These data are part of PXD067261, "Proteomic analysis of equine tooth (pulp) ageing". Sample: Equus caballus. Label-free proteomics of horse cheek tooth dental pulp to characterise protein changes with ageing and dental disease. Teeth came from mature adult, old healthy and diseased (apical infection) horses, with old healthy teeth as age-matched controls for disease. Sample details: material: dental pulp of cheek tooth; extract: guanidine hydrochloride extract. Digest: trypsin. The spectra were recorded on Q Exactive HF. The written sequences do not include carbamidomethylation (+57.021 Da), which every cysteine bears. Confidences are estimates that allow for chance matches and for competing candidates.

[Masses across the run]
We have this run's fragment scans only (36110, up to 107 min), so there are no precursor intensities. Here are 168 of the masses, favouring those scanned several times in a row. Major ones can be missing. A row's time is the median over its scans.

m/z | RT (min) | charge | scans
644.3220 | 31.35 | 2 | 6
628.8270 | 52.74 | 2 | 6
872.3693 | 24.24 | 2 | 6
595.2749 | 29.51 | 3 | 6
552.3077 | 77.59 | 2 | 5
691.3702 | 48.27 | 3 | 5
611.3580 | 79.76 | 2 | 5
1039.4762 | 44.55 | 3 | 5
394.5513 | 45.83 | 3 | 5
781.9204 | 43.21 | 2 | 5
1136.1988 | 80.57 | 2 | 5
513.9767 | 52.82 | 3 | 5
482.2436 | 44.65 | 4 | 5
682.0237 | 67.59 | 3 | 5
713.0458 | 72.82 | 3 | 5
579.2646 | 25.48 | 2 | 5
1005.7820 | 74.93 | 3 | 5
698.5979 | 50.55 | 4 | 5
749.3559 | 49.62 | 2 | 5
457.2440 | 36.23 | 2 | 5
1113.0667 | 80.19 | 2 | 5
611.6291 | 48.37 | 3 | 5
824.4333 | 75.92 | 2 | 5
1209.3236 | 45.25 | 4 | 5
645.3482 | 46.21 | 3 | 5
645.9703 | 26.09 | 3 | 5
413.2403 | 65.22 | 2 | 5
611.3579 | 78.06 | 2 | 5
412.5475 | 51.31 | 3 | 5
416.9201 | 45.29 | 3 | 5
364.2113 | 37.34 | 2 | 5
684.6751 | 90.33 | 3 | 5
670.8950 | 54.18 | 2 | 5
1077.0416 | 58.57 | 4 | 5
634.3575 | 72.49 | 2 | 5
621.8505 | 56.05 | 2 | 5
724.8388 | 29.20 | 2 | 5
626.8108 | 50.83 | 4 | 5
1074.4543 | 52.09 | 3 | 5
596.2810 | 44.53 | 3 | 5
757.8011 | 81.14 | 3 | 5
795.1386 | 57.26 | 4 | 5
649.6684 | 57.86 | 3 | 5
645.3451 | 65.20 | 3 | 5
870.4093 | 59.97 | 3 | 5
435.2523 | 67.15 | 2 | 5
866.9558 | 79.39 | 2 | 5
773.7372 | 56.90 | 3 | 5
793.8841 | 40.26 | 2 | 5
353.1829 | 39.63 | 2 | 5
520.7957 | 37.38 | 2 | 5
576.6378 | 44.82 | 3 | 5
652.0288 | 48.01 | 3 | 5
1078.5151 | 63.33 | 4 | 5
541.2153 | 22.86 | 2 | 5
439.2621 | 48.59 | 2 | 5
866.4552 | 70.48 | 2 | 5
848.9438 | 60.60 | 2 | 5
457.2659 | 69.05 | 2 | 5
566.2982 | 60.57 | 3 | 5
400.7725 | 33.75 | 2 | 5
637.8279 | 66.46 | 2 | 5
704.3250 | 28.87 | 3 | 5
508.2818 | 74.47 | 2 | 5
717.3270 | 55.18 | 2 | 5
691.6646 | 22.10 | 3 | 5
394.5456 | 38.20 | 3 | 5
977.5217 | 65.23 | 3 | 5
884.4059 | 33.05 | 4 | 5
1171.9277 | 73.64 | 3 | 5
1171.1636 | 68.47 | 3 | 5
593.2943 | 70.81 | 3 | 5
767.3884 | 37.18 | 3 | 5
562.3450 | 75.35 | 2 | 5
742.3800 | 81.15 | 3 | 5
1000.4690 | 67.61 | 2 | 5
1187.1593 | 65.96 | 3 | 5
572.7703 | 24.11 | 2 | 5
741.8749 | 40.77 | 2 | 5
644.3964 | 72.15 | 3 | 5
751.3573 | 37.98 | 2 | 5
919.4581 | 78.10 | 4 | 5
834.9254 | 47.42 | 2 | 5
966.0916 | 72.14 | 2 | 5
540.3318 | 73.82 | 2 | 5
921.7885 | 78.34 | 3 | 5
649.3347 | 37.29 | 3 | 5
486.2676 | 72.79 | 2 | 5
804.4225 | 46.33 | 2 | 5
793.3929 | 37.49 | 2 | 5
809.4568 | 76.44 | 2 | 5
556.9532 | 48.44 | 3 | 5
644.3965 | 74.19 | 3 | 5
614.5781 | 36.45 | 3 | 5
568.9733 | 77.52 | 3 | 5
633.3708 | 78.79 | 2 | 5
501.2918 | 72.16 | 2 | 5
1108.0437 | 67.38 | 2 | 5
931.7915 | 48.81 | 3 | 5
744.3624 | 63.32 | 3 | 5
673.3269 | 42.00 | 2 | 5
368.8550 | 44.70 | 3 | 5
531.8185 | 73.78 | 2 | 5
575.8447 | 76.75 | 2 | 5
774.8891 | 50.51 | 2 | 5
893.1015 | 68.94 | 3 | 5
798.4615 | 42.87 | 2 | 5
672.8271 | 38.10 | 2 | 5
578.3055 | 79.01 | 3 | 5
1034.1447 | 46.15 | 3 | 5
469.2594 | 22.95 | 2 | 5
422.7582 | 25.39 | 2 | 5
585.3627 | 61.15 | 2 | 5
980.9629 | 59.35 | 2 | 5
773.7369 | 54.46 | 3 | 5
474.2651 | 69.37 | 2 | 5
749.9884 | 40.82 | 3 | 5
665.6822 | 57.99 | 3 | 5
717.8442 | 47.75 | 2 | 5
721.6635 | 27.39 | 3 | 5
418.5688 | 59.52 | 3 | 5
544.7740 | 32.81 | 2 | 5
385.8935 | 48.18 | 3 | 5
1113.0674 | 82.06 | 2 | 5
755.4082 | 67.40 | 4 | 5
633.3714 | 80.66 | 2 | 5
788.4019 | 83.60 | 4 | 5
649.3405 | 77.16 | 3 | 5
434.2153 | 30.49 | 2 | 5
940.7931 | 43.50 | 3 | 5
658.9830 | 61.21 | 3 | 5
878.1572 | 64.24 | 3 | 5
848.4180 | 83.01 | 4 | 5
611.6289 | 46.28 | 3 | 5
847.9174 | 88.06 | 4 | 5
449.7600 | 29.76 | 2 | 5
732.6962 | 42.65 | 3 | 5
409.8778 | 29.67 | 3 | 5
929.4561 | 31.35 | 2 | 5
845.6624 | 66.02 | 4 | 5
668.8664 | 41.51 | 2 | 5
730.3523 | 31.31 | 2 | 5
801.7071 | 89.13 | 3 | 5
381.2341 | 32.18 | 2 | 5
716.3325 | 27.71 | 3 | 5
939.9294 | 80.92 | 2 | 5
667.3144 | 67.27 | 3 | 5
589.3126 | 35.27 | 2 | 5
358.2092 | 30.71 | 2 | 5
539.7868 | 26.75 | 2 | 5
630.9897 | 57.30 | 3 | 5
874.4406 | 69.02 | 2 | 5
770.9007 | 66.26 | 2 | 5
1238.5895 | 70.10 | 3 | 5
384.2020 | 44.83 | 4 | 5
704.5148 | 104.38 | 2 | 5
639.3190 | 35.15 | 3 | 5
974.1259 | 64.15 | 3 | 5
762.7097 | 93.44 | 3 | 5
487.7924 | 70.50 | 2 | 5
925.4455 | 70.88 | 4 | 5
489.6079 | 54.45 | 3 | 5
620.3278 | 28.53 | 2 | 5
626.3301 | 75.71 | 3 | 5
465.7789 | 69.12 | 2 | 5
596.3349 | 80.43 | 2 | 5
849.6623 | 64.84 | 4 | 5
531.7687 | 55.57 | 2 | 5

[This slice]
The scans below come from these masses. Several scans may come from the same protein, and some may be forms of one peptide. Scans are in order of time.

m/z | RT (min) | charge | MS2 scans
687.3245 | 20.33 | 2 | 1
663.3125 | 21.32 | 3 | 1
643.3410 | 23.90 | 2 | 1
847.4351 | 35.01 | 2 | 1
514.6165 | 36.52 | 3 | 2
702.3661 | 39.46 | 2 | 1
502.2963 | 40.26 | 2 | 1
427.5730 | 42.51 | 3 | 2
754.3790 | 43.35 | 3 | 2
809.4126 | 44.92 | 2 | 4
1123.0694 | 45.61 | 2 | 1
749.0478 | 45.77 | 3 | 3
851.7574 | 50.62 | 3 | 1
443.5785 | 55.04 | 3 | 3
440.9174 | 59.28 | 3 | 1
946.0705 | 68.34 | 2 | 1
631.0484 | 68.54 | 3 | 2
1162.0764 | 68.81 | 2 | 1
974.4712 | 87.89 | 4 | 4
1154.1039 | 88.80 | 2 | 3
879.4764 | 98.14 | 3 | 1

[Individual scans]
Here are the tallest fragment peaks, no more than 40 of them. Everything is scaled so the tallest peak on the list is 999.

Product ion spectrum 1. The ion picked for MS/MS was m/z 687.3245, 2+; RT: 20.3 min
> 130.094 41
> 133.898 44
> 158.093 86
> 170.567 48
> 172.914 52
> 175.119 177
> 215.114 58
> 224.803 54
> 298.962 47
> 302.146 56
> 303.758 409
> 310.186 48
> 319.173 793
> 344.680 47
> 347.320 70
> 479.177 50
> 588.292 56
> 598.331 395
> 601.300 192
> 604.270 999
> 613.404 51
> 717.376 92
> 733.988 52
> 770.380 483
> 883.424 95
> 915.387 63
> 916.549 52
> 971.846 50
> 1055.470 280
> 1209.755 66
Top hit: GDVGIRGDP[+15.9949]GDSGR - about even
From: Collagen alpha-3(VI) chain (COL6A3, A0A5F5PTP6), if the peptide is right
Interpreted peaks:
158.093 y1-NH3
175.119 y1
215.114 y2-NH3
302.146 y3-NH3
319.173 y3
598.331 b6
601.300 y12++
604.270 y6
770.380 b8
883.424 b9
915.387 y9-NH3
1055.470 b11

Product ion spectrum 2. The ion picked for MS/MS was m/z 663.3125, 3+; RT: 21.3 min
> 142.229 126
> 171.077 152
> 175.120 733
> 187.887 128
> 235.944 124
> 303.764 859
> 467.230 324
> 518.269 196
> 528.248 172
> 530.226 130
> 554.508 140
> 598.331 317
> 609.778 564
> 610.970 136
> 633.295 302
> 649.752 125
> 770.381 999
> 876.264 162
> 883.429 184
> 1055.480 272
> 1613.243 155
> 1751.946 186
Top hit: GDVGIRGDP[+15.9949]GDSGRDSQQR - about even
From: Collagen alpha-3(VI) chain (COL6A3, A0A5F5PTP6), if the peptide is right
Interpreted peaks:
171.077 int(P[+15.9949]G)
175.120 y1
467.230 y8++
518.269 y4
528.248 b11++
598.331 b6
609.778 y11++
633.295 y5
770.381 b8
883.429 b9
1055.480 b11

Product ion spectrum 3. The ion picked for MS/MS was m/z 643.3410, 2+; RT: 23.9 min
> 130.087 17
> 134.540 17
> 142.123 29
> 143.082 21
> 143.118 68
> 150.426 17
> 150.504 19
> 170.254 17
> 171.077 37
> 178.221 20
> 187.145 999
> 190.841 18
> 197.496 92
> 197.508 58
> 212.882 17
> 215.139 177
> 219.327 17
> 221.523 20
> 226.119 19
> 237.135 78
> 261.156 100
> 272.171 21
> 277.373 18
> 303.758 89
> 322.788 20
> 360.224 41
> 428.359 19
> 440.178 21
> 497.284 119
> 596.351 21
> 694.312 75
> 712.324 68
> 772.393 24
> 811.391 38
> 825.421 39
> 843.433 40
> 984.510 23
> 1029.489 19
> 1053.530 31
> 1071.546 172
Top hit: TLSGTTEVHVNK - almost certain
From: Collagen alpha-3(VI) chain (COL6A3, A0A5F5PTP6)
Interpreted peaks:
130.087 y1-NH3
187.145 a2
215.139 b2
237.135 int(VH)
261.156 y2
360.224 y3
497.284 y4
596.351 y5
984.510 y9
1053.530 y10-H2O
1071.546 y10

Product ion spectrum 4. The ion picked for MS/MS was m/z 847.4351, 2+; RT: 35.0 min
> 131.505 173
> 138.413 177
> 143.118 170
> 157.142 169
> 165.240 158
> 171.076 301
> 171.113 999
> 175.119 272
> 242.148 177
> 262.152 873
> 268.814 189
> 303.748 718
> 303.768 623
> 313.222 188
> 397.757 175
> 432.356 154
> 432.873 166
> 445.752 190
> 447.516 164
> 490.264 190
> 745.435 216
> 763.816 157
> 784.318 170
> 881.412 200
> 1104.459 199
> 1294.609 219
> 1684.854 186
Top hit: VAVAQYSDDVRVESR - highly likely
From: Collagen alpha-3(VI) chain (COL6A3, A0A5F5PTP6)
Interpreted peaks:
143.118 a2
171.113 b2
175.119 y1
242.148 int(AVA)
262.152 y2
490.264 y4
745.435 y6

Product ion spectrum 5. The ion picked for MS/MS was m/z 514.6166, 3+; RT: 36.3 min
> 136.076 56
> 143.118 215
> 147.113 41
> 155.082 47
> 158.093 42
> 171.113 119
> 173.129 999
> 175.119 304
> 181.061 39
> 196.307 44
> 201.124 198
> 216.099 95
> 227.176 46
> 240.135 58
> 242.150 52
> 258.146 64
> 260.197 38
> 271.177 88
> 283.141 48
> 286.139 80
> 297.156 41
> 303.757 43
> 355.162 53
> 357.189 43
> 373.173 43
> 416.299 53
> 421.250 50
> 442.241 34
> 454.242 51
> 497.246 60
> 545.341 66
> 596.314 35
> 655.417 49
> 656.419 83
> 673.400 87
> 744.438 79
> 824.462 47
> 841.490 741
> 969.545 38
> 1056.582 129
Top hit: SLDGISQPAQELKR - almost certain
From: Collagen alpha-3(VI) chain (COL6A3, A0A5F5PTP6)
Interpreted peaks:
143.118 int(GI-CO)
158.093 y1-NH3
171.113 int(GI)
173.129 a2
175.119 y1
201.124 b2
216.099 int(SQ)
240.135 int(GIS-H2O)
258.146 int(GIS)
286.139 int(LDG)
297.156 int(QPA)
355.162 b4-H2O
373.173 b4
416.299 y3
421.250 y7++
545.341 y4
673.400 y5
744.438 y6
824.462 y7-NH3
841.490 y7
969.545 y8
1056.582 y9

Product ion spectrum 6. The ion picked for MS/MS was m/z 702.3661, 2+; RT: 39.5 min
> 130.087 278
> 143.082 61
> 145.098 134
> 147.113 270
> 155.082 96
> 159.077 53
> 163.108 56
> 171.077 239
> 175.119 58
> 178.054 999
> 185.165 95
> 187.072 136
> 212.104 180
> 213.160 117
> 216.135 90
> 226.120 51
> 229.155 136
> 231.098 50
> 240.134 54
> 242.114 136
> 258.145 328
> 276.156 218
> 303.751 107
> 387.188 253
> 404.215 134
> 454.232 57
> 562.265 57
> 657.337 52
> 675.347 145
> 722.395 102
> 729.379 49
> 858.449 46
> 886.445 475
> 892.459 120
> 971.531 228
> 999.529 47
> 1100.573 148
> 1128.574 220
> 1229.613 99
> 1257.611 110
Top hit: EFRELPNIEEK - almost certain
From: Collagen alpha-3(VI) chain (COL6A3, A0A5F5PTP6)
Interpreted peaks:
130.087 y1-NH3
147.113 y1
258.145 y2-H2O
276.156 y2
387.188 y3-H2O
454.232 int(ELPN)
562.265 b4
657.337 b5-H2O
675.347 b5
729.379 y6
858.449 a7
886.445 b7
971.531 a8
999.529 b8
1100.573 a9
1128.574 b9
1229.613 a10
1257.611 b10

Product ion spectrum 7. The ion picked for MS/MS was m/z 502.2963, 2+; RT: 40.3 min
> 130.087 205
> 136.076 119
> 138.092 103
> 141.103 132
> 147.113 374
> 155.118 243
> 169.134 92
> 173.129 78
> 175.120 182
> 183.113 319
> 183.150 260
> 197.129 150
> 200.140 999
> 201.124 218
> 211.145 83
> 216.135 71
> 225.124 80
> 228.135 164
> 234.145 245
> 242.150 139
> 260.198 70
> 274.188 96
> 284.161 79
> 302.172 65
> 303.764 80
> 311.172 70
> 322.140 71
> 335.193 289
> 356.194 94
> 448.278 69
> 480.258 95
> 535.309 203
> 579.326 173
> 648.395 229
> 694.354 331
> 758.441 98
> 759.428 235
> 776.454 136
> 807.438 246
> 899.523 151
Top hit: NLQLSLTSK - almost certain
From: Collagen alpha-3(VI) chain (COL6A3, A0A5F5PTP6)
Interpreted peaks:
130.087 y1-NH3
147.113 y1
173.129 int(LS-CO)
183.113 int(LS-H2O)
200.140 a2
201.124 int(LS)
216.135 y2-H2O
228.135 b2
234.145 y2
242.150 int(LQ)
284.161 int(SLT-H2O)
302.172 int(SLT)
335.193 y3
356.194 b3
448.278 y4
535.309 y5
648.395 y6
758.441 y7-H2O
759.428 y7-NH3
776.454 y7

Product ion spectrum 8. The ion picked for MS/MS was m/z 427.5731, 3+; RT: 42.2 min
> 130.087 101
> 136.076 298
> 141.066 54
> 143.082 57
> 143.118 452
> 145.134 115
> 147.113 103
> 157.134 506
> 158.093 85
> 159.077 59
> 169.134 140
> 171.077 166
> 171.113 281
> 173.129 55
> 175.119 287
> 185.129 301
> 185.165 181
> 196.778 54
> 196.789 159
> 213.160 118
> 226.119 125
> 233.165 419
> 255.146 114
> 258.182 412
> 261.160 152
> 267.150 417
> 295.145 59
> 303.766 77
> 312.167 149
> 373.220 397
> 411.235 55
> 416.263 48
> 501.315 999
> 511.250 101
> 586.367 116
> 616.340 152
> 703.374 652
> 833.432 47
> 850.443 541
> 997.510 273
Top hit: VAIFFSDKPTR - almost certain
From: Collagen alpha-3(VI) chain (COL6A3, A0A5F5PTP6)
Interpreted peaks:
143.118 a2
157.134 int(AI-CO)
158.093 y1-NH3
171.113 b2
175.119 y1
185.129 int(AI)
233.165 int(IF-CO)
261.160 int(IF)
267.150 int(FF-CO)
295.145 int(FF)
373.220 y3
501.315 y4
616.340 y5
703.374 y6
850.443 y7
997.510 y8

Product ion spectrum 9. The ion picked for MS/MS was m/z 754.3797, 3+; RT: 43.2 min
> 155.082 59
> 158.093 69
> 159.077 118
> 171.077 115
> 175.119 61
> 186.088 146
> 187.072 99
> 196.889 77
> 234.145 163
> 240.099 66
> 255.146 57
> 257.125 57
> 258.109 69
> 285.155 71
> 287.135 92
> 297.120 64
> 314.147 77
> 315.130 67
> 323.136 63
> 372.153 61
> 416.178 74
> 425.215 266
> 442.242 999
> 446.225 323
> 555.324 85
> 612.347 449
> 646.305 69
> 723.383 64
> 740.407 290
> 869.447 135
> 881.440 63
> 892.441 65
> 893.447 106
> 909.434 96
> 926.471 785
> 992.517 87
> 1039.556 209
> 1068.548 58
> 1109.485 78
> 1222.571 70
Top hit: GAQGPP[+15.9949]GSTGP[+15.9949]P[+15.9949]GLIGEQGIP[+15.9949]GPR - less likely or GAQGP[+15.9949]P[+15.9949]GSTGPP[+15.9949]GLIGEQGIP[+15.9949]GPR - less likely
These differ only in where the modification sits.
From: Collagen alpha-3(VI) chain (COL6A3, A0A5F5PTP6), if the peptide is right
Interpreted peaks (best match):
155.082 int(GP)
158.093 y1-NH3
159.077 int(TG)
171.077 int(P[+15.9949]G)
175.119 y1
186.088 int(QG)
187.072 int(GE)
240.099 b3-NH3
255.146 y2-NH3
257.125 b3
258.109 int(EQ)
297.120 b4-NH3
314.147 b4
315.130 int(GEQ)
372.153 int(GEQG)
416.178 int(P[+15.9949]GSTG)
425.215 y4-NH3
442.242 y4
555.324 y5
612.347 y6
723.383 y7-NH3
740.407 y7
869.447 y8
926.471 y9
1039.556 y10
1109.485 b13
1222.571 b14

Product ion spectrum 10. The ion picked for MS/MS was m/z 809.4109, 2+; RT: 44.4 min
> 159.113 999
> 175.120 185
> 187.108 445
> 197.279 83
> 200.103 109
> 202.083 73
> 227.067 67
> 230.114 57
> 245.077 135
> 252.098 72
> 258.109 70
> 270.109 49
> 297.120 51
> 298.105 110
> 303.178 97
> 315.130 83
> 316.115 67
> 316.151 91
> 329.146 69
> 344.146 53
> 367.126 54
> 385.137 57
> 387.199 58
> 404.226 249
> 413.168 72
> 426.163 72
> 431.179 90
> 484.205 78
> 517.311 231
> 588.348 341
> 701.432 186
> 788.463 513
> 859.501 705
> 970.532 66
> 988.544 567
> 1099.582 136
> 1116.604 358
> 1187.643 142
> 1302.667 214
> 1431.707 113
Top hit: SVEDAQEASLALTQR - almost certain
From: Collagen alpha-3(VI) chain (COL6A3, A0A5F5PTP6)
Interpreted peaks:
159.113 a2
175.120 y1
187.108 b2
200.103 int(AQ)
227.067 int(ED-H2O)
230.114 int(TQ)
245.077 int(ED)
258.109 int(QE)
298.105 int(EDA-H2O)
303.178 y2
315.130 int(DAQ)
316.115 int(EDA)
316.151 b3
329.146 int(AQE)
344.146 int(VED)
387.199 y3-NH3
404.226 y3
413.168 b4-H2O
431.179 b4
484.205 b5-H2O
517.311 y4
588.348 y5
701.432 y6
788.463 y7
859.501 y8
970.532 y9-H2O
988.544 y9
1099.582 y10-NH3
1116.604 y10
1187.643 y11
1302.667 y12
1431.707 y13

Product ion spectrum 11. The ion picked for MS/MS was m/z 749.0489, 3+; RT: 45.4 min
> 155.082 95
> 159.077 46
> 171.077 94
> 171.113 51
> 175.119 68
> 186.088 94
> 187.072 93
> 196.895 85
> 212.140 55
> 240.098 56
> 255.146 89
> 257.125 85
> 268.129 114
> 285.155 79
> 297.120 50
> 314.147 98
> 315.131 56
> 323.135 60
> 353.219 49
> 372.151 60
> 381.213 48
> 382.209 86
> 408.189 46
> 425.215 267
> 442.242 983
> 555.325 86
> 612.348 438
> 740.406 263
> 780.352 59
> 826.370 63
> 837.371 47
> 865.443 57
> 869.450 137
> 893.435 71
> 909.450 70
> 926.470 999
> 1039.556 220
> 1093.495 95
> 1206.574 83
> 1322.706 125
Top hit: GAQGPP[+15.9949]GSTGPP[+15.9949]GLIGEQGIP[+15.9949]GPR - more likely than not
From: Collagen alpha-3(VI) chain (COL6A3, A0A5F5PTP6), if the peptide is right
Interpreted peaks:
155.082 int(GP)
159.077 int(TG)
171.077 int(P[+15.9949]G)
171.113 int(GL)
175.119 y1
186.088 int(QG)
187.072 int(GE)
240.098 b3-NH3
255.146 y2-NH3
257.125 b3
268.129 int(GPP[+15.9949])
297.120 b4-NH3
314.147 b4
315.131 int(GEQ)
372.151 int(GEQG)
381.213 int(PP[+15.9949]GL)
425.215 y4-NH3
442.242 y4
555.325 y5
612.348 y6
740.406 y7
826.370 b10
869.450 y8
909.450 y9-NH3
926.470 y9
1039.556 y10
1093.495 b13
1206.574 b14
1322.706 y13

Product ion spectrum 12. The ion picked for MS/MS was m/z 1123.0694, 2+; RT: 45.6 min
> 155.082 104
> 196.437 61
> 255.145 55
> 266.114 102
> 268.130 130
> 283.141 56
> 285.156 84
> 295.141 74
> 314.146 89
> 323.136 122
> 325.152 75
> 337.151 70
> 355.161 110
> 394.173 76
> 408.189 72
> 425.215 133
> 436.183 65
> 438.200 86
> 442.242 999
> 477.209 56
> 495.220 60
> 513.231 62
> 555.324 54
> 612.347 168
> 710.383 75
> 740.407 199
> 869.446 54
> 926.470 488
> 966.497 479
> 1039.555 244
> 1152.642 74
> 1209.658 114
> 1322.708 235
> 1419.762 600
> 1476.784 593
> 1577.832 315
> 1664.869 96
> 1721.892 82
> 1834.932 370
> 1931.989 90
Top hit: GAQGPP[+15.9949]GSTGPP[+15.9949]GLIGEQGIP[+15.9949]GPR - more likely than not
From: Collagen alpha-3(VI) chain (COL6A3, A0A5F5PTP6), if the peptide is right
Interpreted peaks:
155.082 int(GP)
255.145 y2-NH3
268.130 int(GPP[+15.9949])
283.141 int(QGP)
314.146 b4
325.152 int(GPP[+15.9949]G)
355.161 int(PP[+15.9949]GS)
394.173 b5-NH3
425.215 y4-NH3
442.242 y4
513.231 int(PP[+15.9949]GSTG)
555.324 y5
612.347 y6
710.383 y14++
740.407 y7
869.446 y8
926.470 y9
966.497 y20++
1039.555 y10
1152.642 y11
1209.658 y12
1322.708 y13
1419.762 y14
1476.784 y15
1577.832 y16
1664.869 y17
1721.892 y18
1834.932 y19
1931.989 y20

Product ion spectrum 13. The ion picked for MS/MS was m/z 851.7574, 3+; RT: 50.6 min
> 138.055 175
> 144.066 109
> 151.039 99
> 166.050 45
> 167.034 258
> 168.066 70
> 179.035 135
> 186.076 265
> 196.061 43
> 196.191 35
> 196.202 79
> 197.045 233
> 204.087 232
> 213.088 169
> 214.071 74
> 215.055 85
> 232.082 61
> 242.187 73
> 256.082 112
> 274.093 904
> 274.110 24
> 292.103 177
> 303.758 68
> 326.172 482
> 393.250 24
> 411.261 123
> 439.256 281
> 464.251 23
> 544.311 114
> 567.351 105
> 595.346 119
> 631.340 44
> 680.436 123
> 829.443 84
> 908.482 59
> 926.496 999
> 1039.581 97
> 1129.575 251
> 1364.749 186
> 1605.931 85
Top hit: LKPDLLPPTSPGVGSK and O-linked sugar of composition HexNAc1Hex1NeuAc2 (+947.323 Da), position not fixed by the fragments - highly likely
From: Collagen alpha-3(VI) chain (COL6A3, A0A5F5PTP6)
Interpreted peaks:
138.055 HexNAc fragment oxonium
144.066 HexNAc fragment oxonium
168.066 HexNAc-2H2O oxonium
186.076 HexNAc-H2O oxonium
204.087 HexNAc oxonium
213.088 int(PD)
242.187 b2
274.093 NeuAc-H2O oxonium
292.103 NeuAc oxonium
326.172 int(PDL)
439.256 int(PDLL)
544.311 y6
567.351 b5
631.340 y7
680.436 b6
829.443 y9
908.482 y10-H2O
926.496 y10
1039.581 y11
1364.749 y14
1605.931 Y0

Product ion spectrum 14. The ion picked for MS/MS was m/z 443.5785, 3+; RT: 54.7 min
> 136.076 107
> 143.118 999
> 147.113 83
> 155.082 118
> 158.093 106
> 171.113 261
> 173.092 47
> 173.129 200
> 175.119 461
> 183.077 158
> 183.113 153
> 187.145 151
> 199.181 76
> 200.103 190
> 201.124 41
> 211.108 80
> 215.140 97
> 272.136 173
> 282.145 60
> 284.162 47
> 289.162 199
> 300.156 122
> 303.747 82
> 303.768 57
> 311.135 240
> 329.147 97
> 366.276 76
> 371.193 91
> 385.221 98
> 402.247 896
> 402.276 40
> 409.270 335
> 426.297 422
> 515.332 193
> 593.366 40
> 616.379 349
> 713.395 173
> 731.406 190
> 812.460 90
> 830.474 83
Top hit: GLEAQVDTILNR - almost certain
From: Collagen alpha-3(VI) chain (COL6A3, A0A5F5PTP6)
Interpreted peaks:
143.118 a2
158.093 y1-NH3
171.113 b2
175.119 y1
187.145 int(TI-CO)
200.103 int(AQ)
215.140 int(TI)
272.136 y2-NH3
282.145 b3-H2O
289.162 y2
300.156 b3
311.135 int(EAQ-H2O)
329.147 int(EAQ)
371.193 b4
385.221 y3-NH3
402.247 y3
515.332 y4
616.379 y5
713.395 y6-H2O
731.406 y6
812.460 y7-H2O
830.474 y7

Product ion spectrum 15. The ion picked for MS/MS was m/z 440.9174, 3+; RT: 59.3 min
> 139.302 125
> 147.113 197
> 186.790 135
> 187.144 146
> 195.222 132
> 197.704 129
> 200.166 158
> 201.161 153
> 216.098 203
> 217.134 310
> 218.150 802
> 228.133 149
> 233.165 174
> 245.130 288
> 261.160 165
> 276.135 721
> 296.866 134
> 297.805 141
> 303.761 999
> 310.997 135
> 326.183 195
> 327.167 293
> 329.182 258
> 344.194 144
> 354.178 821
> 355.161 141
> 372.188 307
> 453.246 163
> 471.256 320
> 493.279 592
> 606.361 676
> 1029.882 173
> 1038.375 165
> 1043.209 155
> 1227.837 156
Top hit: QSGVVPFIFQAK - almost certain
From: Collagen alpha-3(VI) chain (COL6A3, A0A5F5PTP6)
Interpreted peaks:
147.113 y1
216.098 b2
217.134 int(PF-CO)
218.150 y2
233.165 int(FI-CO)
245.130 int(PF)
261.160 int(FI)
276.135 int(FQ)
329.182 y3-NH3
344.194 a4
354.178 b4-H2O
355.161 b4-NH3
372.188 b4
453.246 b5-H2O
471.256 b5
493.279 y4
606.361 y5

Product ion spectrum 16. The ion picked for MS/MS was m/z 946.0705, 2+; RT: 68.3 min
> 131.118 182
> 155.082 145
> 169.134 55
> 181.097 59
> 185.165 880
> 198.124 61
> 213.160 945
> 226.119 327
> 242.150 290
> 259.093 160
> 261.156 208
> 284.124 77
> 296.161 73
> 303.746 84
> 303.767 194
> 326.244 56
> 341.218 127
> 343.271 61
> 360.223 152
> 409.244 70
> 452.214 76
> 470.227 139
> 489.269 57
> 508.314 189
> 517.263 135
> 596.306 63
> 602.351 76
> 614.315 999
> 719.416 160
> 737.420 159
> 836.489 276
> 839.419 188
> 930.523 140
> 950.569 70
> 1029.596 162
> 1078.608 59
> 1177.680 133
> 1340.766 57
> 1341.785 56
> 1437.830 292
Top hit: IVLQPPTIVTQVIEVNK - almost certain
From: Collagen alpha-3(VI) chain (COL6A3, A0A5F5PTP6)
Interpreted peaks:
185.165 a2
198.124 int(QP-CO)
213.160 b2
226.119 int(QP)
242.150 int(LQ)
261.156 y2
296.161 int(PPT)
326.244 b3
341.218 int(VLQ)
360.223 y3
409.244 int(PPTI)
489.269 y4
508.314 int(PPTIV)
602.351 y5
719.416 y13++
930.523 y8
1029.596 y9
1340.766 y12
1437.830 y13

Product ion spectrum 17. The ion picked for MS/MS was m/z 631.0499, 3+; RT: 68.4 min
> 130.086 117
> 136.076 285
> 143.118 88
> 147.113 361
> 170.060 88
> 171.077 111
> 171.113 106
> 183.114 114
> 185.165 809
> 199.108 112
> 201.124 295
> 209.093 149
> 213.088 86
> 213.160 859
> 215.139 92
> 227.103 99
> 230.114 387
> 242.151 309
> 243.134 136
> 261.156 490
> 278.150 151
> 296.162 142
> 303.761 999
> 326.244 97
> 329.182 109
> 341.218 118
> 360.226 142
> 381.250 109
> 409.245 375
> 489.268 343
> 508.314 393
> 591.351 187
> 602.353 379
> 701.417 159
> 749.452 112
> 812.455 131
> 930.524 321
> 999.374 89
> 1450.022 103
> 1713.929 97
The same neutral mass as scan 16, in a different charge state and at about the same time. Shared peaks include scan 16's b2, b3, y2, y3, y4, y5 and y8.
Top hit: IVLQPPTIVTQVIEVNK - almost certain
From: Collagen alpha-3(VI) chain (COL6A3, A0A5F5PTP6)
Interpreted peaks:
130.086 y1-NH3
147.113 y1
171.113 int(PT-CO)
183.114 int(VT-H2O)
185.165 a2
199.108 int(PT)
201.124 int(VT)
213.160 b2
215.139 int(TI)
230.114 int(TQ)
242.151 int(LQ)
243.134 int(IE)
261.156 y2
278.150 int(PPT-H2O)
296.162 int(PPT)
326.244 b3
329.182 int(VTQ)
341.218 int(VLQ)
360.226 y3
409.245 int(PPTI)
489.268 y4
508.314 int(PPTIV)
602.353 y5
701.417 y6
749.452 b7
812.455 y7-NH3
930.524 y8

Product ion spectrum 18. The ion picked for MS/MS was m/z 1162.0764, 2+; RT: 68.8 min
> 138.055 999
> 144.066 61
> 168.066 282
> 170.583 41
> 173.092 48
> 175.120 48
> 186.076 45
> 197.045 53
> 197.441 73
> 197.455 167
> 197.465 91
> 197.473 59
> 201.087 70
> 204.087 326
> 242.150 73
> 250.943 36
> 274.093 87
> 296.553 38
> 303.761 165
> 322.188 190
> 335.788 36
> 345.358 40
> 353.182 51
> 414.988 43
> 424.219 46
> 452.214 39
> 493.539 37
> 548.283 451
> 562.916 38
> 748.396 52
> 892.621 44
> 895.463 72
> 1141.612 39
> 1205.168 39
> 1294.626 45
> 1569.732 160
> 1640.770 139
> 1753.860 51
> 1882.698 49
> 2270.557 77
Top hit: AELQQIATNDNMVFTVPEFR - highly likely
From: Collagen alpha-3(VI) chain (COL6A3, A0A5F5PTP6)
Interpreted peaks:
173.092 a2
175.120 y1
201.087 b2
322.188 y2
424.219 b4-H2O
548.283 y4
748.396 y6
895.463 y7
1569.732 y13
1640.770 y14
1753.860 y15

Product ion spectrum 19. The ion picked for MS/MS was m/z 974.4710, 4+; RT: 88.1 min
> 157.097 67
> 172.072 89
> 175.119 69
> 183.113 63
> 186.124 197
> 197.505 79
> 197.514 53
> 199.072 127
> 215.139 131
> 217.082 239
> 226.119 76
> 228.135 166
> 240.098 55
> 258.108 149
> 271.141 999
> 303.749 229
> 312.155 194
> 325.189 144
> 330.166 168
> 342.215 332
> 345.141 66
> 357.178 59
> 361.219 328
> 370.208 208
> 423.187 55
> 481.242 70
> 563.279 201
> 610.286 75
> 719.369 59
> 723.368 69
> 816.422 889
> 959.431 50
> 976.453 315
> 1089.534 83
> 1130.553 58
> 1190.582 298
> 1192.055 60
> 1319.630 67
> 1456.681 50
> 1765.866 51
Top hit: VGNVQELSELSEQVLETLHDAM[+15.9949]HETLCPGVSDVSR - highly likely
From: Collagen alpha-3(VI) chain (COL6A3, A0A5F5PTP6)
Interpreted peaks:
157.097 b2
172.072 int(GN)
175.119 y1
199.072 int(SE-H2O)
215.139 int(TL)
217.082 int(SE)
228.135 int(VQ)
240.098 int(QE-H2O)
258.108 int(QE)
271.141 b3
312.155 int(ELS-H2O)
330.166 int(ELS)
342.215 a4
345.141 int(SEQ)
357.178 int(VQE)
361.219 y3
370.208 b4
481.242 b5-NH3
563.279 y5
610.286 b6-NH3
719.369 y7
723.368 b7-NH3
816.422 y8
959.431 y9-NH3
976.453 y9
1089.534 y10
1190.582 y11
1192.055 y21++
1319.630 y12
1456.681 y13

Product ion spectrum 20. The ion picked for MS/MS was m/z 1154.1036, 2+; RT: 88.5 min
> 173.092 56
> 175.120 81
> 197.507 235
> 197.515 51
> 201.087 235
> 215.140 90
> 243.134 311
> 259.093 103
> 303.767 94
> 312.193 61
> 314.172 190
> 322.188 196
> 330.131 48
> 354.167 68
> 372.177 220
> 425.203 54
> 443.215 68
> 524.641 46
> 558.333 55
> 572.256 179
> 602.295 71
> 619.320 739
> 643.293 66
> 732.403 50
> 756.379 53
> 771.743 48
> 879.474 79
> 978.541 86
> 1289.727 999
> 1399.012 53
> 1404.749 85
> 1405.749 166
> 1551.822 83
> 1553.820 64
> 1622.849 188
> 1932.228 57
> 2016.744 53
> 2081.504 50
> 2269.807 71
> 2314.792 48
Top hit: AELEEIAFDPTLVFIPAEFR - almost certain
From: Collagen alpha-3(VI) chain (COL6A3, A0A5F5PTP6)
Interpreted peaks:
173.092 a2
175.120 y1
201.087 b2
215.140 int(TL)
243.134 int(EL)
259.093 int(EE)
312.193 int(PTL)
314.172 b3
322.188 y2
354.167 int(ELE-H2O)
372.177 int(ELE)
425.203 b4-H2O
443.215 b4
558.333 int(PTLVF)
572.256 b5
602.295 y5-NH3
619.320 y5
732.403 y6
756.379 b7
879.474 y7
978.541 y8
1289.727 y11
1404.749 y12
1551.822 y13
1622.849 y14

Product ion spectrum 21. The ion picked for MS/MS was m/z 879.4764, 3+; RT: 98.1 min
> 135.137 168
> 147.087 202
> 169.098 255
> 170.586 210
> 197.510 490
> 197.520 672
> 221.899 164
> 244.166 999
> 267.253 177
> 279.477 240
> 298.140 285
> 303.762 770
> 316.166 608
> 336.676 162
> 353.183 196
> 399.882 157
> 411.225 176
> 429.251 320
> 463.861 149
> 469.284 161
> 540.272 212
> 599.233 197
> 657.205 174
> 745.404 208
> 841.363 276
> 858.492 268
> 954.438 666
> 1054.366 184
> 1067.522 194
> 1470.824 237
Top hit: N[+0.9840]ADPAELELIVPSPAFILTAESLPK - more likely than not
From: Collagen alpha-3(VI) chain (COL6A3, A0A5F5PTP6), if the peptide is right
Interpreted peaks:
244.166 y2
298.140 int(PAE)
316.166 int(PAF)
353.183 int(PSPA)
411.225 int(PAEL)
429.251 int(PAFI)
599.233 b6
745.404 y7
841.363 b8
858.492 y8
954.438 b9
1067.522 b10
1470.824 y14

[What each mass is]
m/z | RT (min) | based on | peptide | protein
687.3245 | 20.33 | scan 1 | GDVGIRGDP[+15.9949]GDSGR (only a guess) | COL6A3, if the peptide is right
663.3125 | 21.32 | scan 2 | GDVGIRGDP[+15.9949]GDSGRDSQQR (only a guess) | COL6A3, if the peptide is right
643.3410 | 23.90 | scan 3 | TLSGTTEVHVNK | COL6A3
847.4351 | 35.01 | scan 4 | VAVAQYSDDVRVESR | COL6A3
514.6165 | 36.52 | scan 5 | SLDGISQPAQELKR | COL6A3
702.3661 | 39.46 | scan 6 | EFRELPNIEEK | COL6A3
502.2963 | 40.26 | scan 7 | NLQLSLTSK | COL6A3
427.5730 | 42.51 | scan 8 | VAIFFSDKPTR | COL6A3
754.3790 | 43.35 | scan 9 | GAQGPP[+15.9949]GSTGP[+15.9949]P[+15.9949]GLIGEQGIP[+15.9949]GPR (only a guess) | COL6A3, if the peptide is right
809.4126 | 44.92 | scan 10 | SVEDAQEASLALTQR | COL6A3
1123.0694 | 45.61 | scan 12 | GAQGPP[+15.9949]GSTGPP[+15.9949]GLIGEQGIP[+15.9949]GPR (uncertain) | COL6A3, if the peptide is right
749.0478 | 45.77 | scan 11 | GAQGPP[+15.9949]GSTGPP[+15.9949]GLIGEQGIP[+15.9949]GPR (uncertain) | COL6A3, if the peptide is right
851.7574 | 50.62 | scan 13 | LKPDLLPPTSPGVGSK plus O-linked sugar of composition HexNAc1Hex1NeuAc2 (+947.323 Da), site not determined | COL6A3
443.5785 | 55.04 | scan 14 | GLEAQVDTILNR | COL6A3
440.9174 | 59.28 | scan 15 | QSGVVPFIFQAK | COL6A3
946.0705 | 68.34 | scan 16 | IVLQPPTIVTQVIEVNK | COL6A3
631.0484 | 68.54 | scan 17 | IVLQPPTIVTQVIEVNK | COL6A3
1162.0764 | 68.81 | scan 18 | AELQQIATNDNMVFTVPEFR | COL6A3
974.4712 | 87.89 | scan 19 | VGNVQELSELSEQVLETLHDAM[+15.9949]HETLCPGVSDVSR | COL6A3
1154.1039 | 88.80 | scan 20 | AELEEIAFDPTLVFIPAEFR | COL6A3
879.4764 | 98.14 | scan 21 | N[+0.9840]ADPAELELIVPSPAFILTAESLPK (uncertain) | COL6A3, if the peptide is right

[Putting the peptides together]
- Scans 3, 4, 5, 6, 7, 8, 10, 13, 14, 15, 16, 17, 18, 19 and 20: 14 peptides of Collagen alpha-3(VI) chain (COL6A3, A0A5F5PTP6). These scans cover residues 493-512, 533-549, 667-680, 696-715, 732-743, 981-995, 1071-1082, 1322-1337, 1704-1714, 1861-1875, 1905-1939, 1963-1974, 2581-2589 and 2617-2627 of its 3273 residues. Scans 1, 2, 9, 11, 12 and 21 may belong here too.